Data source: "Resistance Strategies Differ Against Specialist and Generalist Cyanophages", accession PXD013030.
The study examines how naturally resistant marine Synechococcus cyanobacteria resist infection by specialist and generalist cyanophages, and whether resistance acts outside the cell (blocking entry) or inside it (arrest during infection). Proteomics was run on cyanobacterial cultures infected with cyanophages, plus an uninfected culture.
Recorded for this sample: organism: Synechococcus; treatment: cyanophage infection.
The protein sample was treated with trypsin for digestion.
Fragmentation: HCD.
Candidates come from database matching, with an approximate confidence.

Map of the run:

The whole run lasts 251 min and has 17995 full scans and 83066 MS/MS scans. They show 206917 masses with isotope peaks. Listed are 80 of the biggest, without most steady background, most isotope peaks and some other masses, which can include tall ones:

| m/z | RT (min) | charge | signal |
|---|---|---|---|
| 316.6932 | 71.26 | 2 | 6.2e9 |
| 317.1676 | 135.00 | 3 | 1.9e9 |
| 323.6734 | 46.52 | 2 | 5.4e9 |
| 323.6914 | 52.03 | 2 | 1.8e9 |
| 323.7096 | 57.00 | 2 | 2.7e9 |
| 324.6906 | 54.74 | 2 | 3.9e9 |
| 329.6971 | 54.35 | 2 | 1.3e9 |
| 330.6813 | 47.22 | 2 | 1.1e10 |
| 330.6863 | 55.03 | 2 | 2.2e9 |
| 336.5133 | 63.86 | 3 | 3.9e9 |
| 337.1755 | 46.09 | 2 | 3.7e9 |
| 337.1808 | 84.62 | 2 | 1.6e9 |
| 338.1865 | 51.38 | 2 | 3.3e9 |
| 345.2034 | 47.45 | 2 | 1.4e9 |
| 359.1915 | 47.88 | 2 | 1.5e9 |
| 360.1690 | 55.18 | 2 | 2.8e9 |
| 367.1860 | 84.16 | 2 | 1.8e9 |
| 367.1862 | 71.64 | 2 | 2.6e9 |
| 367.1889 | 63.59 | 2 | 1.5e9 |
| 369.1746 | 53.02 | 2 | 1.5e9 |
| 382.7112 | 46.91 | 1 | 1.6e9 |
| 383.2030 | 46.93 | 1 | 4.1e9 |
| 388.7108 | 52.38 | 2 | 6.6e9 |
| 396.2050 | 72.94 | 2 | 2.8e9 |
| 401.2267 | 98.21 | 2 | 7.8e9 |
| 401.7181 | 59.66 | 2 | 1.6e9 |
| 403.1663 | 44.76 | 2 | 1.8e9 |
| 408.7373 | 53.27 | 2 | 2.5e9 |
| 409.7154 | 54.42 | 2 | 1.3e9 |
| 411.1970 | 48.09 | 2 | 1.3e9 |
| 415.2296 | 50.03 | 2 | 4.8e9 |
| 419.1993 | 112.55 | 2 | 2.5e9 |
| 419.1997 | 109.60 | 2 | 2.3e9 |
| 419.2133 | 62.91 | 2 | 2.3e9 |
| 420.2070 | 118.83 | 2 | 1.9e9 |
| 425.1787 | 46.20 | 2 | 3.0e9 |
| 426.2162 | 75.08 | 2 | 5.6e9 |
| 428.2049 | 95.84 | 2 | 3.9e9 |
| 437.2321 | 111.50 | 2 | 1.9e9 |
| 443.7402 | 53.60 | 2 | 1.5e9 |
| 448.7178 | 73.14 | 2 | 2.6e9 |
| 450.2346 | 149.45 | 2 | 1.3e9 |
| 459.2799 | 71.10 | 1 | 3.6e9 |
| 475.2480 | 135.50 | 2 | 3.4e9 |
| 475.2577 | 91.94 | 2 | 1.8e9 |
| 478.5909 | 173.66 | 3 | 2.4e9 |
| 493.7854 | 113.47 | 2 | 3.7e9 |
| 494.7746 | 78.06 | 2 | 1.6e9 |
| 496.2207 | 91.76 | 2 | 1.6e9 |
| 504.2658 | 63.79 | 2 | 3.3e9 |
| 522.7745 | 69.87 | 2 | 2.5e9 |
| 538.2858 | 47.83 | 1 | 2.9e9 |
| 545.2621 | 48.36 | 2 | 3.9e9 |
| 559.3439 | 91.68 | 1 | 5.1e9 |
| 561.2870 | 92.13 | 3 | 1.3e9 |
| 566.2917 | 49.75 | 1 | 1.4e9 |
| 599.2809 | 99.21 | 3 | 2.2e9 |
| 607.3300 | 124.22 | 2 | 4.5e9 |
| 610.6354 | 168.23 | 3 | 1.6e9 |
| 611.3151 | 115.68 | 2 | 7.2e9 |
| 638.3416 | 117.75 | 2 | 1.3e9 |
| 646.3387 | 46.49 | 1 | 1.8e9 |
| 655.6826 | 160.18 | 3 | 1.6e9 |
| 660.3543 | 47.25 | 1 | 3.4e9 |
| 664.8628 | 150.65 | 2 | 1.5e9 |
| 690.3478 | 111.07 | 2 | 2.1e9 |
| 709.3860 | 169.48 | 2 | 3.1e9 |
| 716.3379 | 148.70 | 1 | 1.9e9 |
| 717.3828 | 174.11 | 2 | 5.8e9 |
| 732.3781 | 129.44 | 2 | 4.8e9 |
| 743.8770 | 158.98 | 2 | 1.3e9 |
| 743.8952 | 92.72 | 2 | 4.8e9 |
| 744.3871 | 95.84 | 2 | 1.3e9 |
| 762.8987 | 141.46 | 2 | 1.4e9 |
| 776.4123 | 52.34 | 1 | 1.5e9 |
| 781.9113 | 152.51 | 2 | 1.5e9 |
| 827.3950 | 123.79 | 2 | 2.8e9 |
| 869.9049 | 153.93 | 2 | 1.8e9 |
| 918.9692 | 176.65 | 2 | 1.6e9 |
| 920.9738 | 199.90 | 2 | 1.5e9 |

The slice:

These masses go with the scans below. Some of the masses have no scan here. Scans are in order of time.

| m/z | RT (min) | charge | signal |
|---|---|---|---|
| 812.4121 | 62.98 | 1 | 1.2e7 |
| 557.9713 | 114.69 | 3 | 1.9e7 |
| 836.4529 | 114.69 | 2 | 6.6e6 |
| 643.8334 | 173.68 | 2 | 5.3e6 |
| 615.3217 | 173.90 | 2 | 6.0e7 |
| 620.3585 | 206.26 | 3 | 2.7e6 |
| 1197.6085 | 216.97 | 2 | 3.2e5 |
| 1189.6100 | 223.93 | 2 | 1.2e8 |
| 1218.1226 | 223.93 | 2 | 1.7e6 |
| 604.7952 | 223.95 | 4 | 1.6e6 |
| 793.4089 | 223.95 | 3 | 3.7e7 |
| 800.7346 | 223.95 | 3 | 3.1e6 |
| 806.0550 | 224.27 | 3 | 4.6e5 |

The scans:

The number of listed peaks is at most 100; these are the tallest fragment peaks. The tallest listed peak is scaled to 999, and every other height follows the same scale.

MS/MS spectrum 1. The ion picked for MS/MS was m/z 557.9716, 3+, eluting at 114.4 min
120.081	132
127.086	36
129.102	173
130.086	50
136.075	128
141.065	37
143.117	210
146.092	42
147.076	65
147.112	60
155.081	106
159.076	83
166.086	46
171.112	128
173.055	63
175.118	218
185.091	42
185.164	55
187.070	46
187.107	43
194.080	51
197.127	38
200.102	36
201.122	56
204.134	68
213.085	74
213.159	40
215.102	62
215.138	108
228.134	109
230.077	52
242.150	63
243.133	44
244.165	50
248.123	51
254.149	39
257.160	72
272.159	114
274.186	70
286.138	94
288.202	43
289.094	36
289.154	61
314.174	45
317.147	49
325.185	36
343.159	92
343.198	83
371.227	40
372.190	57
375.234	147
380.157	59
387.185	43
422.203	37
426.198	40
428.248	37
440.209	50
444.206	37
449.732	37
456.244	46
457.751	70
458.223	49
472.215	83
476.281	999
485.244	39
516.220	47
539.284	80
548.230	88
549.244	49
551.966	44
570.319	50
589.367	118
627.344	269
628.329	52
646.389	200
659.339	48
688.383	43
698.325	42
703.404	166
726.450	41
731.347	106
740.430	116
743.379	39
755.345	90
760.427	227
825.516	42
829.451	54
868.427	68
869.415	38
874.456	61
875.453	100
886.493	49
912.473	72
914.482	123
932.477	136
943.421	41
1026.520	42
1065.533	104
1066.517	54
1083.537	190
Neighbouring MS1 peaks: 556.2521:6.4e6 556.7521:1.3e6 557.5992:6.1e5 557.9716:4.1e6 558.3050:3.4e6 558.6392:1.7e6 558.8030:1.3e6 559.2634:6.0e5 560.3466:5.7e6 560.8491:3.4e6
Interpretation: KLEQAGLGDGGGITTVR
Confidence: 99%
Peak labels:
| m/z | ion |
|---|---|
| 143.12 | internal GL-CO |
| 171.11 | internal GL |
| 173.06 | internal GD |
| 175.12 | y1 |
| 197.13 | internal IT-H2O |
| 200.10 | internal QA |
| 201.12 | internal TV |
| 215.14 | internal IT |
| 228.13 | internal GLG |
| 230.08 | internal GDG |
| 242.15 | internal AGL |
| 243.13 | internal LE |
| 254.15 | internal GIT-H2O |
| 257.16 | y2-NH3 |
| 272.16 | internal GIT |
| 274.19 | y2 |
| 286.14 | internal LGD |
| 314.17 | b6^2 |
| 343.16 | internal GLGD |
| 343.20 | y7-H2O^2 |
| 371.23 | b3 |
| 375.23 | y3 |
| 458.22 | y10-NH3^2 |
| 476.28 | y4 |
| 485.24 | b10^2 |
| 551.97 | precursor-H2O^3 |
| 570.32 | b5 |
| 589.37 | y5 |
| 627.34 | b6 |
| 646.39 | y6 |
| 703.40 | y7 |
| 740.43 | b7 |
| 760.43 | y8 |
| 875.45 | y9 |
| 912.47 | b9 |
| 932.48 | y10 |
| 1026.52 | b11 |
| 1065.53 | b12-H2O |
| 1066.52 | b12-NH3 |
| 1083.54 | b12 |

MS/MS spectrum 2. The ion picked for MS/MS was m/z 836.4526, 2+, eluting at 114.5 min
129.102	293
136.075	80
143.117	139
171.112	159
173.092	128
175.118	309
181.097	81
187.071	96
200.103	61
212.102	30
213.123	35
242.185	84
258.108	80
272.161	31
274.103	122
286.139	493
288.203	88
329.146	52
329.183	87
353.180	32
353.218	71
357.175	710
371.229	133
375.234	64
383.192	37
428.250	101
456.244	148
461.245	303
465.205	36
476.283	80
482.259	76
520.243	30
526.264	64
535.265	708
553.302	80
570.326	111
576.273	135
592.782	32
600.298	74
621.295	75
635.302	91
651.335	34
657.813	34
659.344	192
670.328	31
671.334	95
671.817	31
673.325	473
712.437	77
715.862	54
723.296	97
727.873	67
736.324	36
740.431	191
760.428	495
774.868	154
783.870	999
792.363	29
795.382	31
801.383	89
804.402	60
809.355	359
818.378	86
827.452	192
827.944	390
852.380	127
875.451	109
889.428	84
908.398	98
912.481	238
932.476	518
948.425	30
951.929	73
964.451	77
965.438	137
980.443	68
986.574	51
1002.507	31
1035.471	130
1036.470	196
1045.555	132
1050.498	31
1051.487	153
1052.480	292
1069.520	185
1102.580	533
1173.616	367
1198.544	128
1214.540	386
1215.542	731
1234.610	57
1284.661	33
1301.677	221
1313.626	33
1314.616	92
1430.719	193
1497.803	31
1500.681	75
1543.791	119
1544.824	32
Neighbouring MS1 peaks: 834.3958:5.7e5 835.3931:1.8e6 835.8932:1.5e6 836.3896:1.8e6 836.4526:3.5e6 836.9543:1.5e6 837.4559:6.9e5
The same neutral mass as scan 1, in a different charge state and at about the same time. The peaks in common include scan 1's b7, b9, y1, y3, y4, y8, y9 and y10.
Interpretation: KLEQAGLGDGGGITTVR
Confidence: 99%
Peak labels:
| m/z | ion |
|---|---|
| 175.12 | y1 |
| 242.19 | b2 |
| 272.16 | internal GIT |
| 286.14 | internal LGD |
| 329.15 | internal EQA |
| 329.18 | internal GGIT |
| 353.22 | b3-H2O |
| 371.23 | b3 |
| 375.23 | y3 |
| 476.28 | y4 |
| 482.26 | b4-NH3 |
| 553.30 | b5-NH3 |
| 570.33 | b5 |
| 651.34 | y14^2 |
| 712.44 | a7 |
| 715.86 | y15^2 |
| 740.43 | b7 |
| 760.43 | y8 |
| 827.45 | precursor-H2O^2 |
| 827.94 | precursor-NH3^2 |
| 875.45 | y9 |
| 912.48 | b9 |
| 932.48 | y10 |
| 1045.56 | y11 |
| 1102.58 | y12 |
| 1173.62 | y13 |
| 1284.66 | y14-NH3 |
| 1301.68 | y14 |
| 1430.72 | y15 |
| 1497.80 | b16 |
| 1543.79 | y16 |

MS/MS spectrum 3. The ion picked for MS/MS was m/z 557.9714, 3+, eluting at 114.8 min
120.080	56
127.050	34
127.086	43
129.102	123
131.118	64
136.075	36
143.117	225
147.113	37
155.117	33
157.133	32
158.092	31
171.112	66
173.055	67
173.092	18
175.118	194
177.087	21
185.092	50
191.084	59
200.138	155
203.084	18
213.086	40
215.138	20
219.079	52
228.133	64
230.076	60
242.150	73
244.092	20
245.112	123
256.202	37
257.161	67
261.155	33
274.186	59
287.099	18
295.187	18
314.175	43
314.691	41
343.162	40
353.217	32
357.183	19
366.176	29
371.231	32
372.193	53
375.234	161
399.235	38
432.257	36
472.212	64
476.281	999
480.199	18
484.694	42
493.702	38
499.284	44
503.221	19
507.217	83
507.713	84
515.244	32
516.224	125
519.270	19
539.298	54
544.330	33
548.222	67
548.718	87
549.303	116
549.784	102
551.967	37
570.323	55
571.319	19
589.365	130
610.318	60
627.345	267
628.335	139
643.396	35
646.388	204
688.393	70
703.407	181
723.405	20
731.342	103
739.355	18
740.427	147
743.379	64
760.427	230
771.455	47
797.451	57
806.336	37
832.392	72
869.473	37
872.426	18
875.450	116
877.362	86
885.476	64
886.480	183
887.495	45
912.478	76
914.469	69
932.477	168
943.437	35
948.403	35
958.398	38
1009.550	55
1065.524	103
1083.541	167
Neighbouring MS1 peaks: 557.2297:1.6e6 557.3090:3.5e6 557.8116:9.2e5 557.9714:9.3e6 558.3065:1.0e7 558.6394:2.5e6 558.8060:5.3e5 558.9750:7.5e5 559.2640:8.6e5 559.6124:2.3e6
The same precursor as scan 1 and at about the same time. Recurring here: scan 1's y3, y4, y5, y6, y7, y8, y9 and y10.
Interpretation: KLEQAGLGDGGGITTVR
Confidence: 99%
Peak labels:
| m/z | ion |
|---|---|
| 143.12 | internal GL-CO |
| 158.09 | y1-NH3 |
| 171.11 | internal GL |
| 173.06 | internal GD |
| 175.12 | y1 |
| 215.14 | internal IT |
| 228.13 | internal GLG |
| 230.08 | internal GDG |
| 242.15 | internal AGL |
| 257.16 | y2-NH3 |
| 274.19 | y2 |
| 287.10 | internal GDGG |
| 295.19 | y5^2 |
| 314.18 | b6^2 |
| 314.69 | y6-H2O^2 |
| 343.16 | internal GLGD |
| 353.22 | b3-H2O |
| 371.23 | b3 |
| 375.23 | y3 |
| 476.28 | y4 |
| 499.28 | b4 |
| 551.97 | precursor-H2O^3 |
| 570.32 | b5 |
| 589.37 | y5 |
| 610.32 | b6-NH3 |
| 627.35 | b6 |
| 646.39 | y6 |
| 703.41 | y7 |
| 723.41 | b7-NH3 |
| 740.43 | b7 |
| 760.43 | y8 |
| 797.45 | b8 |
| 875.45 | y9 |
| 912.48 | b9 |
| 914.47 | y10-H2O |
| 932.48 | y10 |
| 1065.52 | b12-H2O |
| 1083.54 | b12 |

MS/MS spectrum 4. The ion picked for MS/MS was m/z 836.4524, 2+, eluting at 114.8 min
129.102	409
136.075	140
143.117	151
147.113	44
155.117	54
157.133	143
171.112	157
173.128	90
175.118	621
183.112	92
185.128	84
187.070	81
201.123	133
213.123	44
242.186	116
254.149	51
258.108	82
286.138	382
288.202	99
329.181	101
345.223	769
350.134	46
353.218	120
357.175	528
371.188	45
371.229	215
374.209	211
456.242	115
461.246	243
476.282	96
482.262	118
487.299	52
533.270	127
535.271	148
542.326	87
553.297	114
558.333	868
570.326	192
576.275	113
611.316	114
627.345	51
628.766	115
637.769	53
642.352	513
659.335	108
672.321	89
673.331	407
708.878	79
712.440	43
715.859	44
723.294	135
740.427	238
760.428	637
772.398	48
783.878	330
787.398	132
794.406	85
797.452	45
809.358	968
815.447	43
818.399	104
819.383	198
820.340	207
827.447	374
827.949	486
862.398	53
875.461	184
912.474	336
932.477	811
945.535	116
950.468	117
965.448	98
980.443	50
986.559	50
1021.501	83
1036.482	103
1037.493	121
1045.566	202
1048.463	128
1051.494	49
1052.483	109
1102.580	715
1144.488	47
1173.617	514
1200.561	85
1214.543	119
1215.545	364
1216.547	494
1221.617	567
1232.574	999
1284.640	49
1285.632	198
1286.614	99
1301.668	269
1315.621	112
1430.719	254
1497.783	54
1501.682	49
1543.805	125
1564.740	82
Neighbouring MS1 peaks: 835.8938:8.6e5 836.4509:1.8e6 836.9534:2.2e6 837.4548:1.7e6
Same precursor as scan 2 and at about the same time. Recurring here: scan 2's y10, y11, y12, y13, y14, y15, y15^2 and y16.
Interpretation: KLEQAGLGDGGGITTVR
Confidence: 99%
Peak labels:
| m/z | ion |
|---|---|
| 175.12 | y1 |
| 242.19 | b2 |
| 286.14 | internal LGD |
| 329.18 | internal GGIT |
| 353.22 | b3-H2O |
| 371.19 | internal LEQ |
| 371.23 | b3 |
| 476.28 | y4 |
| 482.26 | b4-NH3 |
| 533.27 | b12-H2O^2 |
| 542.33 | a5 |
| 553.30 | b5-NH3 |
| 570.33 | b5 |
| 627.35 | b6 |
| 715.86 | y15^2 |
| 740.43 | b7 |
| 760.43 | y8 |
| 772.40 | y16^2 |
| 797.45 | b8 |
| 827.45 | precursor-H2O^2 |
| 827.95 | precursor-NH3^2 |
| 875.46 | y9 |
| 912.47 | b9 |
| 932.48 | y10 |
| 1045.57 | y11 |
| 1102.58 | y12 |
| 1173.62 | y13 |
| 1284.64 | y14-NH3 |
| 1301.67 | y14 |
| 1430.72 | y15 |
| 1497.78 | b16 |
| 1543.81 | y16 |

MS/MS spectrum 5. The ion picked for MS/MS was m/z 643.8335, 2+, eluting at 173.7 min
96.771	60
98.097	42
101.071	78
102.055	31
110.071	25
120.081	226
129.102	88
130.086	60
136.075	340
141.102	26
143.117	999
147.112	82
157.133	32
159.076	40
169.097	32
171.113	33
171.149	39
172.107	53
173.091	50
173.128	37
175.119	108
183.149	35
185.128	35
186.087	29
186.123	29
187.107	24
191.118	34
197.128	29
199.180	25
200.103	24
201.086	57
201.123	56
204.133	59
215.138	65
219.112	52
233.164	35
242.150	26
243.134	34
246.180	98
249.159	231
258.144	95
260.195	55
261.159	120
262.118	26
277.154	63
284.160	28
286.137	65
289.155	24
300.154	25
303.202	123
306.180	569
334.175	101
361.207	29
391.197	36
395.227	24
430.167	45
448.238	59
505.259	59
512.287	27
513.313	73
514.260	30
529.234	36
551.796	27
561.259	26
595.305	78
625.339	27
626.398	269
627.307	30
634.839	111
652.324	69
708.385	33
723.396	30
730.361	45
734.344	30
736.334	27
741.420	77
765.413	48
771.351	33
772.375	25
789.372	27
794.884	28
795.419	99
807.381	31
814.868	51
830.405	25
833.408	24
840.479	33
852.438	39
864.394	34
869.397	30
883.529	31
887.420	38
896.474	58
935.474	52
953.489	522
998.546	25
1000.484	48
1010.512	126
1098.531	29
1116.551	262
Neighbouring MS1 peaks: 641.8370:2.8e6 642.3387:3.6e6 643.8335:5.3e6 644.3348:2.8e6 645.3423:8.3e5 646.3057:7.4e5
Interpretation: [Carbamidomethyl]-LYGTSLFSDVK
Confidence: 80%
Also possible: anything else 20%
Peak labels:
| m/z | ion |
|---|---|
| 120.08 | F immonium |
| 129.10 | y1-H2O |
| 130.09 | y1-NH3 |
| 136.08 | Y immonium |
| 143.12 | a1 |
| 147.11 | y1 |
| 159.08 | internal GT |
| 171.11 | b1 |
| 173.13 | internal SL-CO |
| 201.12 | internal SL |
| 233.16 | internal LF-CO |
| 246.18 | y2 |
| 261.16 | internal LF |
| 289.16 | y5-H2O^2 |
| 306.18 | a2 |
| 334.18 | b2 |
| 361.21 | y3 |
| 391.20 | b3 |
| 448.24 | y4 |
| 561.26 | b5-H2O |
| 595.31 | y5 |
| 708.39 | y6 |
| 795.42 | y7 |
| 896.47 | y8 |
| 935.47 | y9-H2O |
| 953.49 | y9 |
| 1098.53 | y10-H2O |
| 1116.55 | y10 |

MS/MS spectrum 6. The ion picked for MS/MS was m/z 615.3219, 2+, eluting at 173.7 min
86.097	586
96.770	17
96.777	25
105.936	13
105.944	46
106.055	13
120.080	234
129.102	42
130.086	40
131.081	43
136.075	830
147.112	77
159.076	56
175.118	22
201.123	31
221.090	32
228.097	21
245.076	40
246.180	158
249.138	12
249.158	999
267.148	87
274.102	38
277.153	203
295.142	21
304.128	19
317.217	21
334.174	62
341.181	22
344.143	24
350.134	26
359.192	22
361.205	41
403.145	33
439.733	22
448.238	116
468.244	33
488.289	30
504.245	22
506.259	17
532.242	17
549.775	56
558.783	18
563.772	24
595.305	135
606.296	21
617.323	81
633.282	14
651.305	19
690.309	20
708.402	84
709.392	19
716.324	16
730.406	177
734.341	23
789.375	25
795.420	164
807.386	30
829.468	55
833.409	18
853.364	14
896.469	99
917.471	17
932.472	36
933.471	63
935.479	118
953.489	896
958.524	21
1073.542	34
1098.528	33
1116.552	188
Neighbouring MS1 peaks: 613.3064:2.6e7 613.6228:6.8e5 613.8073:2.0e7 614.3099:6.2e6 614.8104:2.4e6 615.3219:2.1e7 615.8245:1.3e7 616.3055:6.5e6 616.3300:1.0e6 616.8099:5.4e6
Interpretation: LYGTSLFSDVK
Confidence: 99%
Peak labels:
| m/z | ion |
|---|---|
| 86.10 | L/I immonium |
| 120.08 | F immonium |
| 129.10 | y1-H2O |
| 130.09 | y1-NH3 |
| 136.08 | Y immonium |
| 147.11 | y1 |
| 201.12 | internal SL |
| 221.09 | internal YG |
| 246.18 | y2 |
| 249.16 | a2 |
| 277.15 | b2 |
| 334.17 | b3 |
| 350.13 | internal FSD |
| 359.19 | internal GTSL |
| 361.21 | y3 |
| 439.73 | y8-H2O^2 |
| 448.24 | y4 |
| 468.24 | y9-H2O^2 |
| 504.25 | b5-H2O |
| 549.78 | y10-H2O^2 |
| 558.78 | y10^2 |
| 595.31 | y5 |
| 617.32 | b6-H2O |
| 795.42 | y7 |
| 896.47 | y8 |
| 935.48 | y9-H2O |
| 953.49 | y9 |
| 1116.55 | y10 |
Apparently also in the isolation window: SADEVIEALER [z=2] - b2 159.08, y1 175.12, b3 274.10, b4 403.15, y6 730.41, y7 829.47, y9 1073.54

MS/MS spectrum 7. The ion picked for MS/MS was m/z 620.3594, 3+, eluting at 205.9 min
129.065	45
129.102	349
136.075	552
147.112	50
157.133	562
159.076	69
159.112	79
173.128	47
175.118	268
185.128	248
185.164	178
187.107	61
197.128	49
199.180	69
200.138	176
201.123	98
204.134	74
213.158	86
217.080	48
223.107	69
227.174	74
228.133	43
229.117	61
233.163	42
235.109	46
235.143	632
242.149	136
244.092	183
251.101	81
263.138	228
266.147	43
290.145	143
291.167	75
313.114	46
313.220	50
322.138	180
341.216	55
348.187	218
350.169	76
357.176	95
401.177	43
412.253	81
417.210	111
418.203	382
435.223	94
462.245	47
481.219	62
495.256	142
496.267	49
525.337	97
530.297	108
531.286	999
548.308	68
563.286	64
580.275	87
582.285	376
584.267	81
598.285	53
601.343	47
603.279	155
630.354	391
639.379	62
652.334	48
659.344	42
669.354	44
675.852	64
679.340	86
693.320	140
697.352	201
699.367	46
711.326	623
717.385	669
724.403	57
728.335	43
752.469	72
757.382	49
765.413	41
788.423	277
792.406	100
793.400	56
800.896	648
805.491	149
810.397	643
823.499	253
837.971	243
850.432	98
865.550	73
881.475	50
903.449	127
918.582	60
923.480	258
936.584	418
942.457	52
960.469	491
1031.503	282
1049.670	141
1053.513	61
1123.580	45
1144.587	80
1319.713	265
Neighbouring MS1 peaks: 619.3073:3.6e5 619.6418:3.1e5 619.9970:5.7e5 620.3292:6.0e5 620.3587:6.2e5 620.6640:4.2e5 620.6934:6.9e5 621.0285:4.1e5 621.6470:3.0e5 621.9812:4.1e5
Interpretation: AIGVAKPVSILVESFGSGK
Confidence: 99%
Peak labels:
| m/z | ion |
|---|---|
| 129.10 | y1-H2O |
| 147.11 | y1 |
| 157.13 | a2 |
| 185.13 | b2 |
| 187.11 | y2-NH3 |
| 204.13 | y2 |
| 228.13 | internal GVA |
| 242.15 | b3 |
| 291.17 | y3 |
| 313.22 | a4 |
| 341.22 | b4 |
| 348.19 | y4 |
| 412.25 | b5 |
| 462.25 | y9^2 |
| 495.26 | y5 |
| 525.34 | b11^2 |
| 582.29 | y6 |
| 693.32 | y7-H2O |
| 711.33 | y7 |
| 724.40 | y14^2 |
| 805.49 | b9-H2O |
| 810.40 | y8 |
| 823.50 | b9 |
| 837.97 | y17^2 |
| 923.48 | y9 |
| 936.58 | b10 |
| 1049.67 | b11 |
| 1319.71 | y13 |

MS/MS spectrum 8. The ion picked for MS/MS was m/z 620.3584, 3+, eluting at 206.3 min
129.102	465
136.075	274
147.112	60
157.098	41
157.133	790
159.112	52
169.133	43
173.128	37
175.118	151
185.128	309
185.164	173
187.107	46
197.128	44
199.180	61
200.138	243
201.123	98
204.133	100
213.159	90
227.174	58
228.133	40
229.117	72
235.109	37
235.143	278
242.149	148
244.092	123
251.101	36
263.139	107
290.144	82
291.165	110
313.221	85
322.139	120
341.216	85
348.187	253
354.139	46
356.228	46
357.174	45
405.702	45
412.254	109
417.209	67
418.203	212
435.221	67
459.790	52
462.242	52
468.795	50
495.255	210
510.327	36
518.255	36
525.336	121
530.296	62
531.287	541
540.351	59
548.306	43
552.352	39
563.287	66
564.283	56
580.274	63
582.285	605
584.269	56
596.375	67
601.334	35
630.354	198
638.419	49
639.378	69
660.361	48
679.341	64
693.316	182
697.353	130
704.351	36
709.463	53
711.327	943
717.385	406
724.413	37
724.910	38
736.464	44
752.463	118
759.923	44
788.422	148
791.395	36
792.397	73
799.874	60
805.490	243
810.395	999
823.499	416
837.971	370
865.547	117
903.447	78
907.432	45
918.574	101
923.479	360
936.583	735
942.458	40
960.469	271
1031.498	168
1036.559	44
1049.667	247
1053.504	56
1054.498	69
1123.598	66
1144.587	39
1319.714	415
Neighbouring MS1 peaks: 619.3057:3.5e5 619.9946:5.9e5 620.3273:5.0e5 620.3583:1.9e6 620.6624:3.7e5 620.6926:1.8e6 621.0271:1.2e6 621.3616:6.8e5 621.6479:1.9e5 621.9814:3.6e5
Same precursor as scan 7 and at about the same time. Recurring here: scan 7's y6, y7, y8, y9, y9^2, y13, y14^2 and y17^2.
Interpretation: AIGVAKPVSILVESFGSGK
Confidence: 99%
Peak labels:
| m/z | ion |
|---|---|
| 129.10 | y1-H2O |
| 147.11 | y1 |
| 157.10 | internal GV |
| 157.13 | a2 |
| 169.13 | internal PV-CO |
| 173.13 | internal SI-CO |
| 185.13 | b2 |
| 185.16 | internal LV-CO |
| 187.11 | y2-NH3 |
| 197.13 | internal PV |
| 199.18 | internal IL-CO |
| 200.14 | internal AK |
| 201.12 | internal SI |
| 204.13 | y2 |
| 213.16 | internal LV |
| 227.17 | internal IL |
| 228.13 | internal GVA |
| 229.12 | internal VE |
| 235.11 | internal SF |
| 242.15 | b3 |
| 291.17 | y3 |
| 313.22 | a4 |
| 341.22 | b4 |
| 348.19 | y4 |
| 356.23 | internal GVAK |
| 405.70 | y8^2 |
| 412.25 | b5 |
| 459.79 | b10-H2O^2 |
| 462.24 | y9^2 |
| 468.80 | b10^2 |
| 495.26 | y5 |
| 510.33 | internal PVSIL |
| 525.34 | b11^2 |
| 540.35 | b6 |
| 582.29 | y6 |
| 660.36 | y13^2 |
| 693.32 | y7-H2O |
| 711.33 | y7 |
| 724.41 | y14^2 |
| 724.91 | y14^2 M+1 |
| 736.46 | b8 |
| 759.92 | y15^2 |
| 805.49 | b9-H2O |
| 810.40 | y8 |
| 823.50 | b9 |
| 837.97 | y17^2 |
| 918.57 | b10-H2O |
| 923.48 | y9 |
| 936.58 | b10 |
| 1036.56 | y10 |
| 1049.67 | b11 |
| 1123.60 | y11 |
| 1319.71 | y13 |

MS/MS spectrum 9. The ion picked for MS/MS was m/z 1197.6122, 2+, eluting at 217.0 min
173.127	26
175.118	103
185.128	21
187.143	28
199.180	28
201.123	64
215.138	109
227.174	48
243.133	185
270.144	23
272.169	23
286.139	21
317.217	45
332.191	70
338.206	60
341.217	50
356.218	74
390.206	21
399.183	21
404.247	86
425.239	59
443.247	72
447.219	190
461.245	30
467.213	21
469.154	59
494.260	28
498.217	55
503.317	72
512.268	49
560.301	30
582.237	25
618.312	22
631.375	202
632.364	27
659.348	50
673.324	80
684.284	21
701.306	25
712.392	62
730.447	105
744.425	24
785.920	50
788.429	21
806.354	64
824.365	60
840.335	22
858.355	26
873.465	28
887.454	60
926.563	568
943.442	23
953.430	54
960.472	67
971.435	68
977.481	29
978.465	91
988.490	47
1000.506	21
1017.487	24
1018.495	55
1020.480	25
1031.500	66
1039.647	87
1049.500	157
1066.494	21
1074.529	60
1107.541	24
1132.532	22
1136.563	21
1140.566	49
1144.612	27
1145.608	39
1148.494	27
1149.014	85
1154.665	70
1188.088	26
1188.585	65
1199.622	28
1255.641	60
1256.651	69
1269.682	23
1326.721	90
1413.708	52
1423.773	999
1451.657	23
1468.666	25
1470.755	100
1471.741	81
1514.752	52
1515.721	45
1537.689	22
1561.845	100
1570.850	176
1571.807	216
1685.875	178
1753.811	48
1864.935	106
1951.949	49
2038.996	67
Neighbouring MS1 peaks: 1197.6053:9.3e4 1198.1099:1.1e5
Interpretation: none found

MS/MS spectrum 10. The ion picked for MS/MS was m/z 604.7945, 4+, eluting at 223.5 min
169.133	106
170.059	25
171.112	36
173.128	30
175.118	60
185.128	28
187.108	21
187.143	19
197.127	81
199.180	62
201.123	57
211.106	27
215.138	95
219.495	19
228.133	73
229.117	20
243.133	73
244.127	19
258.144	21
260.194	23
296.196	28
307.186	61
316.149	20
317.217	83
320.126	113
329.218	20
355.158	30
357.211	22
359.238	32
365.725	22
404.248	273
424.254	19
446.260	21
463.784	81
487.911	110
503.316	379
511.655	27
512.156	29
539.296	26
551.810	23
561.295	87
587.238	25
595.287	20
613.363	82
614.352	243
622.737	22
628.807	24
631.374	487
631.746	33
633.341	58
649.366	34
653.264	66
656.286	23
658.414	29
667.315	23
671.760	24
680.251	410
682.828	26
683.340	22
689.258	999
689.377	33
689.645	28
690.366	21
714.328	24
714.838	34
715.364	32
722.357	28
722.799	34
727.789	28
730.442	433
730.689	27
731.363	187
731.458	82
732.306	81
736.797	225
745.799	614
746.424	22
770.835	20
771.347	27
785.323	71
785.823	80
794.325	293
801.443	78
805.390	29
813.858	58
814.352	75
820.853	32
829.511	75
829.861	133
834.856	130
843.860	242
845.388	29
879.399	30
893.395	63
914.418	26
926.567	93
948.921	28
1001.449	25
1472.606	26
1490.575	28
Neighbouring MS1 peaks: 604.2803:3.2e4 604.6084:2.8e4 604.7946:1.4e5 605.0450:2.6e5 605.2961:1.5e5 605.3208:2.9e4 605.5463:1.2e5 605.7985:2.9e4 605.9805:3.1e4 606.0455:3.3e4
Interpretation: ELLSSYDFPGDDIPVVQVSGLK + a calcium ion in place of two protons (+37.947 Da) (site open)
Confidence: 90%
Peak labels:
| m/z | ion |
|---|---|
| 215.14 | a2 |
| 243.13 | b2 |
| 244.13 | internal VSG |
| 258.14 | internal SGL |
| 260.19 | y2 |
| 296.20 | internal PVV |
| 307.19 | y6-H2O^2 |
| 317.22 | y3 |
| 357.21 | y7-NH3^2 |
| 365.73 | y7^2 |
| 404.25 | y4 |
| 424.25 | internal PVVQ |
| 463.78 | y9^2 |
| 503.32 | y5 |
| 613.36 | y6-H2O |
| 614.35 | y6-NH3 |
| 631.37 | y6 |
| 722.36 | y14-H2O^2 |
| 730.44 | y7 |
| 731.36 | y14^2 |
| 829.51 | y8 |
| 926.57 | y9 |

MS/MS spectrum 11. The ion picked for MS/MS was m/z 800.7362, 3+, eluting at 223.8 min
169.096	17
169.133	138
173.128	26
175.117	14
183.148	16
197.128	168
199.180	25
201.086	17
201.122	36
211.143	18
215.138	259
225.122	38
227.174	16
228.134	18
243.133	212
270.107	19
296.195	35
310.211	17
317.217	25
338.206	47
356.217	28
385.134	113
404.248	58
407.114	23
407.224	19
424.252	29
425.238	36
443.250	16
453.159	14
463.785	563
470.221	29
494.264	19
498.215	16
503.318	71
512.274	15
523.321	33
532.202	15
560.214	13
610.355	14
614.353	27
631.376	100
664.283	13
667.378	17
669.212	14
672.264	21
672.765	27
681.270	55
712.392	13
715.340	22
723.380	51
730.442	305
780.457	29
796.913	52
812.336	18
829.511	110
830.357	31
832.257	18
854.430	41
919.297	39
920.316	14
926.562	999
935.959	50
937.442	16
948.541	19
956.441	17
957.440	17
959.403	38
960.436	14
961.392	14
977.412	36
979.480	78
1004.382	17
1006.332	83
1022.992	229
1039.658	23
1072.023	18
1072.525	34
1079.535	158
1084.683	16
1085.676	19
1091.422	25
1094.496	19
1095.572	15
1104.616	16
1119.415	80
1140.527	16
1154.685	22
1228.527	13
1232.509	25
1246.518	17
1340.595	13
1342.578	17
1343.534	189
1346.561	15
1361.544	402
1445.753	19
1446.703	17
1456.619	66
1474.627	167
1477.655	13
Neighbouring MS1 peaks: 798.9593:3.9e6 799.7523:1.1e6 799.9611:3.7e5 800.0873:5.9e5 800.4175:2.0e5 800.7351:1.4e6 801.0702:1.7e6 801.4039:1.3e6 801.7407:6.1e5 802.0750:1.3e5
Against scan 10, this peptide measures about 15.96 Da lighter. The peaks in common include that scan's y3, y4, y5, y6, y7, y8, y9 and y9^2. Moved by the same mass, divided by the ion's charge: that scan's y14^2 to 723.38.
Interpretation: ELLSSYDFPGDDIPVVQVSGLK and a sodium ion in place of a proton (+21.982 Da), position not fixed by the fragments
Confidence: 90%
Peak labels:
| m/z | ion |
|---|---|
| 169.13 | internal PV-CO |
| 173.13 | internal LS-CO |
| 183.15 | internal IP-CO |
| 197.13 | internal PV |
| 199.18 | internal LL-CO |
| 201.12 | internal LS |
| 211.14 | internal IP |
| 215.14 | a2 |
| 225.12 | b2-H2O |
| 227.17 | internal LL |
| 228.13 | internal VQ |
| 243.13 | b2 |
| 296.20 | internal PVV |
| 310.21 | internal IPV |
| 317.22 | y3 |
| 338.21 | b3-H2O |
| 356.22 | b3 |
| 404.25 | y4 |
| 407.11 | internal PGD[Cation:Na]D |
| 424.25 | internal PVVQ |
| 425.24 | b4-H2O |
| 443.25 | b4 |
| 453.16 | internal SSYD |
| 463.79 | y9^2 |
| 503.32 | y5 |
| 512.27 | b5-H2O |
| 523.32 | internal PVVQV |
| 610.36 | internal PVVQVS |
| 614.35 | y6-NH3 |
| 631.38 | y6 |
| 723.38 | y14^2 |
| 730.44 | y7 |
| 796.91 | y15^2 |
| 829.51 | y8 |
| 854.43 | y16^2 |
| 926.56 | y9 |
| 935.96 | y17^2 |
| 979.48 | y18^2 |
| 1022.99 | y19^2 |
| 1079.54 | y20^2 |
| 1246.52 | b11 |
| 1343.53 | b12-H2O |
| 1361.54 | b12 |
| 1445.75 | y14 |
| 1456.62 | b13-H2O |
| 1474.63 | b13 |

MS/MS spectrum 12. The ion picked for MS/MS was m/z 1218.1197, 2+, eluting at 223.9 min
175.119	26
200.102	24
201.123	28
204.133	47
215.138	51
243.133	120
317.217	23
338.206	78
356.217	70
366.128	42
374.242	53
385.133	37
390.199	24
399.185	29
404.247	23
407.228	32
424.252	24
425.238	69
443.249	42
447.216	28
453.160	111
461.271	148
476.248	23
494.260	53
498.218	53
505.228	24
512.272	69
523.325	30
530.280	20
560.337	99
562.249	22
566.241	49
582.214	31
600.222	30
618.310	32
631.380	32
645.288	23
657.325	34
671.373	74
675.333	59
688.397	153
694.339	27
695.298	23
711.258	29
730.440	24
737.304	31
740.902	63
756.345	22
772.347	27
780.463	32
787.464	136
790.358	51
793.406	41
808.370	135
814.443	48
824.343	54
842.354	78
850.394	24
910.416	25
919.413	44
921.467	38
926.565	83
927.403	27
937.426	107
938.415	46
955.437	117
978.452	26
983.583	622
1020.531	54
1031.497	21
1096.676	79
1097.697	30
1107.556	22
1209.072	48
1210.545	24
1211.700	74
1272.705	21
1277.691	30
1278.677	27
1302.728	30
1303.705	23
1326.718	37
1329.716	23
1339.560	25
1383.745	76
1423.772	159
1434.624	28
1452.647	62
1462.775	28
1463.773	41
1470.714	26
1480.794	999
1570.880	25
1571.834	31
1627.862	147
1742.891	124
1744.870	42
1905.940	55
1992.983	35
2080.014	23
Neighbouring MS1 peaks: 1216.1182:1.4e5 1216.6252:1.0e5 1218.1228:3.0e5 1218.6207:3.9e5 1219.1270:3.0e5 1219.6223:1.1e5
Interpretation: no peptide assigned

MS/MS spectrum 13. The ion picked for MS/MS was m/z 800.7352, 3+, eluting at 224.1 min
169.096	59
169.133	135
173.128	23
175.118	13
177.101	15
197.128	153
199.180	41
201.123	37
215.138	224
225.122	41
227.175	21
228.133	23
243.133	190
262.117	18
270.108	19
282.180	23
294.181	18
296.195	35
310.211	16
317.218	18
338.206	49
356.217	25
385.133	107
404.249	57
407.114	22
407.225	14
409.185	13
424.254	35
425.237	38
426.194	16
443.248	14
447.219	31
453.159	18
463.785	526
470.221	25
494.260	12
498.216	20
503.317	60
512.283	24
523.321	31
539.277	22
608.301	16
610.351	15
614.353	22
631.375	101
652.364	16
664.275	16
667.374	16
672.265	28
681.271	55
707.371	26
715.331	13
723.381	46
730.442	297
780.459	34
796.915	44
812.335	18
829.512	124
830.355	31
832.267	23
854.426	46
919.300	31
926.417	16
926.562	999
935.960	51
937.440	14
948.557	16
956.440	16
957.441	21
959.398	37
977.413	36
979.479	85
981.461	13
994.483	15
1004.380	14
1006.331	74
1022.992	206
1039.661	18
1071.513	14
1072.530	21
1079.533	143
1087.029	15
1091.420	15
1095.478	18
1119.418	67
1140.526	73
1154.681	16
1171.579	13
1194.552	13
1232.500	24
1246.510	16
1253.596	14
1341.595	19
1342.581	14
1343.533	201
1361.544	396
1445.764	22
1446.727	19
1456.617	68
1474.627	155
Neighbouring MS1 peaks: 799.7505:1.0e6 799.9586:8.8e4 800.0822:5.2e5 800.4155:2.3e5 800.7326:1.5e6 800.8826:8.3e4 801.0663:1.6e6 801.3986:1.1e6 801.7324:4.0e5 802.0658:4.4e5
The same precursor as scan 11 and at about the same time. The peaks in common include that scan's y14, y14^2, y15^2, y16^2, y17^2, y18^2, y19^2 and y20^2.
Interpretation: ELLSSYDFPGDDIPVVQVSGLK, carrying a sodium ion in place of a proton (+21.982 Da) at an undetermined site
Confidence: 90%
Peak labels:
| m/z | ion |
|---|---|
| 169.13 | internal PV-CO |
| 173.13 | internal LS-CO |
| 197.13 | internal PV |
| 199.18 | internal LL-CO |
| 201.12 | internal LS |
| 215.14 | a2 |
| 225.12 | b2-H2O |
| 227.18 | internal LL |
| 228.13 | internal VQ |
| 243.13 | b2 |
| 296.20 | internal PVV |
| 310.21 | internal IPV |
| 317.22 | y3 |
| 338.21 | b3-H2O |
| 356.22 | b3 |
| 404.25 | y4 |
| 407.11 | internal PGD[Cation:Na]D |
| 424.25 | internal PVVQ |
| 425.24 | b4-H2O |
| 443.25 | b4 |
| 453.16 | internal SSYD |
| 463.79 | y9^2 |
| 503.32 | y5 |
| 523.32 | internal PVVQV |
| 610.35 | internal PVVQVS |
| 614.35 | y6-NH3 |
| 631.38 | y6 |
| 723.38 | y14^2 |
| 730.44 | y7 |
| 796.92 | y15^2 |
| 829.51 | y8 |
| 854.43 | y16^2 |
| 926.56 | y9 |
| 935.96 | y17^2 |
| 979.48 | y18^2 |
| 1022.99 | y19^2 |
| 1079.53 | y20^2 |
| 1154.68 | y11 |
| 1246.51 | b11 |
| 1343.53 | b12-H2O |
| 1361.54 | b12 |
| 1445.76 | y14 |
| 1456.62 | b13-H2O |
| 1474.63 | b13 |

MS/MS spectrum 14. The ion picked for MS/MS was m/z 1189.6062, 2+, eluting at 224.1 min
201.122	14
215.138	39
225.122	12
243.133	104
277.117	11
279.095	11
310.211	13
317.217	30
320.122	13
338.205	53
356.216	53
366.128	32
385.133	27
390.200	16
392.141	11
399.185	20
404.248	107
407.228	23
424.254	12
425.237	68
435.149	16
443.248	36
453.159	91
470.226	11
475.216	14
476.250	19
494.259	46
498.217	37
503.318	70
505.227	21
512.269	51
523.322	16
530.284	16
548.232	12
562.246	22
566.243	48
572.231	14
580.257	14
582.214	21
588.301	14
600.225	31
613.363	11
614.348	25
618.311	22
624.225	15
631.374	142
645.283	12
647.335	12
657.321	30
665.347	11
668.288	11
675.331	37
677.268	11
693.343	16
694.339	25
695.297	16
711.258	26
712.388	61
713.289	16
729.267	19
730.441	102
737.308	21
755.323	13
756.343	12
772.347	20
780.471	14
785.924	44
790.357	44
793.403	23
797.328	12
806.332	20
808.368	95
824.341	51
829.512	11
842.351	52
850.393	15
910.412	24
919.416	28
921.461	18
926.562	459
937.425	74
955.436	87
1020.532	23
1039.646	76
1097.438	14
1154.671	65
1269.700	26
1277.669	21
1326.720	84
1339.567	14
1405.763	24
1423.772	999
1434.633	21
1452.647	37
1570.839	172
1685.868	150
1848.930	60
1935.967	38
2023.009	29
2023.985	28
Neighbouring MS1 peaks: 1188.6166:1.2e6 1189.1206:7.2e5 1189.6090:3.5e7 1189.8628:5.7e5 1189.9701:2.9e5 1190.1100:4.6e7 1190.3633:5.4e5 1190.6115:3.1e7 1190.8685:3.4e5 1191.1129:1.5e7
Relative to scan 13, this peptide measures about 21.99 Da lighter. Shared peaks include that scan's y3, y4, y5, y6, y7, y8, y9 and y11. Shifted by that mass, divided by the ion's charge: scan 13's b12 to 1339.57, b13 to 1452.65, y14 to 1423.77, y14^2 to 712.39, y15^2 to 785.92.
Interpretation: ELLSSYDFPGDDIPVVQVSGLK
Confidence: 99%
Peak labels:
| m/z | ion |
|---|---|
| 201.12 | internal LS |
| 215.14 | a2 |
| 225.12 | b2-H2O |
| 243.13 | b2 |
| 279.10 | internal YD |
| 310.21 | internal IPV |
| 317.22 | y3 |
| 338.21 | b3-H2O |
| 356.22 | b3 |
| 366.13 | internal SYD |
| 385.13 | internal PGDD |
| 404.25 | y4 |
| 424.25 | internal PVVQ |
| 425.24 | b4-H2O |
| 443.25 | b4 |
| 453.16 | internal SSYD |
| 498.22 | internal PGDDI |
| 503.32 | y5 |
| 512.27 | b5-H2O |
| 523.32 | internal PVVQV |
| 530.28 | b5 |
| 613.36 | y6-H2O |
| 614.35 | y6-NH3 |
| 631.37 | y6 |
| 665.35 | a6 |
| 675.33 | b6-H2O |
| 693.34 | b6 |
| 712.39 | y14^2 |
| 730.44 | y7 |
| 785.92 | y15^2 |
| 790.36 | b7-H2O |
| 808.37 | b7 |
| 829.51 | y8 |
| 926.56 | y9 |
| 937.43 | b8-H2O |
| 955.44 | b8 |
| 1039.65 | y10 |
| 1154.67 | y11 |
| 1269.70 | y12 |
| 1326.72 | y13 |
| 1339.57 | b12 |
| 1405.76 | y14-H2O |
| 1423.77 | y14 |
| 1434.63 | b13-H2O |
| 1452.65 | b13 |
| 1570.84 | y15 |
| 1685.87 | y16 |
| 1848.93 | y17 |
| 1935.97 | y18 |
| 2023.01 | y19 |

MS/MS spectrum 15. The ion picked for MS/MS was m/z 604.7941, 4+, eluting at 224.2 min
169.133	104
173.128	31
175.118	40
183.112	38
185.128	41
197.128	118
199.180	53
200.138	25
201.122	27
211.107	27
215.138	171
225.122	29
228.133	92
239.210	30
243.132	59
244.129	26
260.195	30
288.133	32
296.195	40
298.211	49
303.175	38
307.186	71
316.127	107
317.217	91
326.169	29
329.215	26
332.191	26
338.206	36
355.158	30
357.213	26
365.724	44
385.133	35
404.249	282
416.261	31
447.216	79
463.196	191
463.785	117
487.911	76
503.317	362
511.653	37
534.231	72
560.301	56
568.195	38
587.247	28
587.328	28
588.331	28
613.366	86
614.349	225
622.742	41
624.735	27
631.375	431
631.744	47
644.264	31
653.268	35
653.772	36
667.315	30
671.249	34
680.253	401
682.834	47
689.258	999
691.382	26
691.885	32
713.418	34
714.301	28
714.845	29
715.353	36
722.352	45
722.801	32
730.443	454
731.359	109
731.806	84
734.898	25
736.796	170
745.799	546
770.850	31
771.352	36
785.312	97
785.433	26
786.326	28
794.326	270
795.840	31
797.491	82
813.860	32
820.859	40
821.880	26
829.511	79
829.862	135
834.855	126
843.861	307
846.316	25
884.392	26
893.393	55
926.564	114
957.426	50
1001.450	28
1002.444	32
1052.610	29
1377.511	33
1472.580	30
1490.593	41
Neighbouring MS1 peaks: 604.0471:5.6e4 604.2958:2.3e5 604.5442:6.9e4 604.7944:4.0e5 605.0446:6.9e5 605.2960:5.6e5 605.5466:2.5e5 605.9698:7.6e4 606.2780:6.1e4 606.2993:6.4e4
The same precursor as scan 10. A modification may sit on another residue here, which would move the fragments between the two sites. The peaks in common include that scan's y5, y6, y7, y7^2, y8, y9, y9^2 and y14^2.
Interpretation: ELLSSYDFPGDDIPVVQVSGLK with a calcium ion in place of two protons (+37.947 Da); the site is not settled
Confidence: 90%
Peak labels:
| m/z | ion |
|---|---|
| 215.14 | a2 |
| 225.12 | b2-H2O |
| 243.13 | b2 |
| 244.13 | internal VSG |
| 260.20 | y2 |
| 296.20 | internal PVV |
| 307.19 | y6-H2O^2 |
| 317.22 | y3 |
| 338.21 | b3-H2O |
| 357.21 | y7-NH3^2 |
| 365.72 | y7^2 |
| 404.25 | y4 |
| 463.79 | y9^2 |
| 503.32 | y5 |
| 613.37 | y6-H2O |
| 614.35 | y6-NH3 |
| 631.38 | y6 |
| 682.83 | y13^2 |
| 713.42 | y7-NH3 |
| 722.35 | y14-H2O^2 |
| 730.44 | y7 |
| 731.36 | y14^2 |
| 829.51 | y8 |
| 926.56 | y9 |
| 1377.51 | b12 |
| 1472.58 | b13-H2O |
| 1490.59 | b13 |

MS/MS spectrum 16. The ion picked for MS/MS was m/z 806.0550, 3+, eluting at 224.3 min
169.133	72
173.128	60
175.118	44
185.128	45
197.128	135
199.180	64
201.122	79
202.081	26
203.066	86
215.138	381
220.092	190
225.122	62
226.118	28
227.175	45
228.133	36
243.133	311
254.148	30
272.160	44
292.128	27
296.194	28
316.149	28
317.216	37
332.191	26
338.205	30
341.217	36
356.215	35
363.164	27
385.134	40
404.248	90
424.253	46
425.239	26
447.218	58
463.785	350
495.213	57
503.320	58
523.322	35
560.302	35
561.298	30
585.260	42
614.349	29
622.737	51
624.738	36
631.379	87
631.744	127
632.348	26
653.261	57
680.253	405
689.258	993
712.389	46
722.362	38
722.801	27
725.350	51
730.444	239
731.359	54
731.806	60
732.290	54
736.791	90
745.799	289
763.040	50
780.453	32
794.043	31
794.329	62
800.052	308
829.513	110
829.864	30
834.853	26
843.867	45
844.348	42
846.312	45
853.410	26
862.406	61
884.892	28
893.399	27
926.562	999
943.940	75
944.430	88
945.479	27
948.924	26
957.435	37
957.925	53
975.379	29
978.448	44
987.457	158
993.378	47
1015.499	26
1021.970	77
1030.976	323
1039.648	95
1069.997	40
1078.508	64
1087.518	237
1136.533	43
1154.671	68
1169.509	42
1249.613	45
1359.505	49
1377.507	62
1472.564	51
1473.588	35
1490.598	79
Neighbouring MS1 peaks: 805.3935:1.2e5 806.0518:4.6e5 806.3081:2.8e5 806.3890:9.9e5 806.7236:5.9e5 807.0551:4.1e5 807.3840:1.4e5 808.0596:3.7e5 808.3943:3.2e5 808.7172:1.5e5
The same neutral mass as scan 15, in a different charge state and at about the same time. A modification may sit on another residue here, which would move the fragments between the two sites. Shared peaks include that scan's y3, y4, y5, y6, y7, y8, y9 and y9^2.
Interpretation: ELLSSYDFPGDDIPVVQVSGLK and a calcium ion in place of two protons (+37.947 Da), position not fixed by the fragments
Confidence: 90%
Peak labels:
| m/z | ion |
|---|---|
| 169.13 | internal PV-CO |
| 173.13 | internal LS-CO |
| 197.13 | internal PV |
| 199.18 | internal LL-CO |
| 201.12 | internal LS |
| 215.14 | a2 |
| 225.12 | b2-H2O |
| 227.18 | internal LL |
| 228.13 | internal VQ |
| 243.13 | b2 |
| 296.19 | internal PVV |
| 317.22 | y3 |
| 338.21 | b3-H2O |
| 356.22 | b3 |
| 385.13 | internal PGDD |
| 404.25 | y4 |
| 424.25 | internal PVVQ |
| 425.24 | b4-H2O |
| 463.79 | y9^2 |
| 503.32 | y5 |
| 523.32 | internal PVVQV |
| 614.35 | y6-NH3 |
| 631.38 | y6 |
| 712.39 | y14^2 |
| 725.35 | y20^3 |
| 730.44 | y7 |
| 763.04 | y21^3 |
| 800.05 | precursor-H2O^3 |
| 829.51 | y8 |
| 846.31 | b7 |
| 853.41 | y16-H2O^2 |
| 862.41 | y16^2 |
| 926.56 | y9 |
| 943.94 | y17^2 |
| 975.38 | b8-H2O |
| 978.45 | y18-H2O^2 |
| 987.46 | y18^2 |
| 993.38 | b8 |
| 1021.97 | y19-H2O^2 |
| 1030.98 | y19^2 |
| 1039.65 | y10 |
| 1078.51 | y20-H2O^2 |
| 1087.52 | y20^2 |
| 1154.67 | y11 |
| 1359.51 | b12-H2O |
| 1377.51 | b12 |
| 1472.56 | b13-H2O |
| 1490.60 | b13 |

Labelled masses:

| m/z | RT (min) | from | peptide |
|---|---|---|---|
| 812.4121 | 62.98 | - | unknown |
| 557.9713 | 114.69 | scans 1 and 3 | KLEQAGLGDGGGITTVR |
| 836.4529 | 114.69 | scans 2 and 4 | KLEQAGLGDGGGITTVR |
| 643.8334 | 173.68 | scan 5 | [Carbamidomethyl]-LYGTSLFSDVK (uncertain) |
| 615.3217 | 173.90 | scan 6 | LYGTSLFSDVK |
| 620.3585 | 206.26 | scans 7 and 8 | AIGVAKPVSILVESFGSGK |
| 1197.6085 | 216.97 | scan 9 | unknown |
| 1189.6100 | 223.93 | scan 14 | ELLSSYDFPGDDIPVVQVSGLK |
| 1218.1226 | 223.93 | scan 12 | unknown |
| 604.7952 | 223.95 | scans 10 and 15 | ELLSSYDFPGDDIPVVQVSGLK plus a calcium ion in place of two protons (+37.947 Da), site not determined |
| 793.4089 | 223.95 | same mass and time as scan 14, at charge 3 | ELLSSYDFPGDDIPVVQVSGLK |
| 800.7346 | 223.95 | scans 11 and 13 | ELLSSYDFPGDDIPVVQVSGLK + a sodium ion in place of a proton (+21.982 Da) (site open) |
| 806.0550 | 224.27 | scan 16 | ELLSSYDFPGDDIPVVQVSGLK plus a calcium ion in place of two protons (+37.947 Da), site not determined |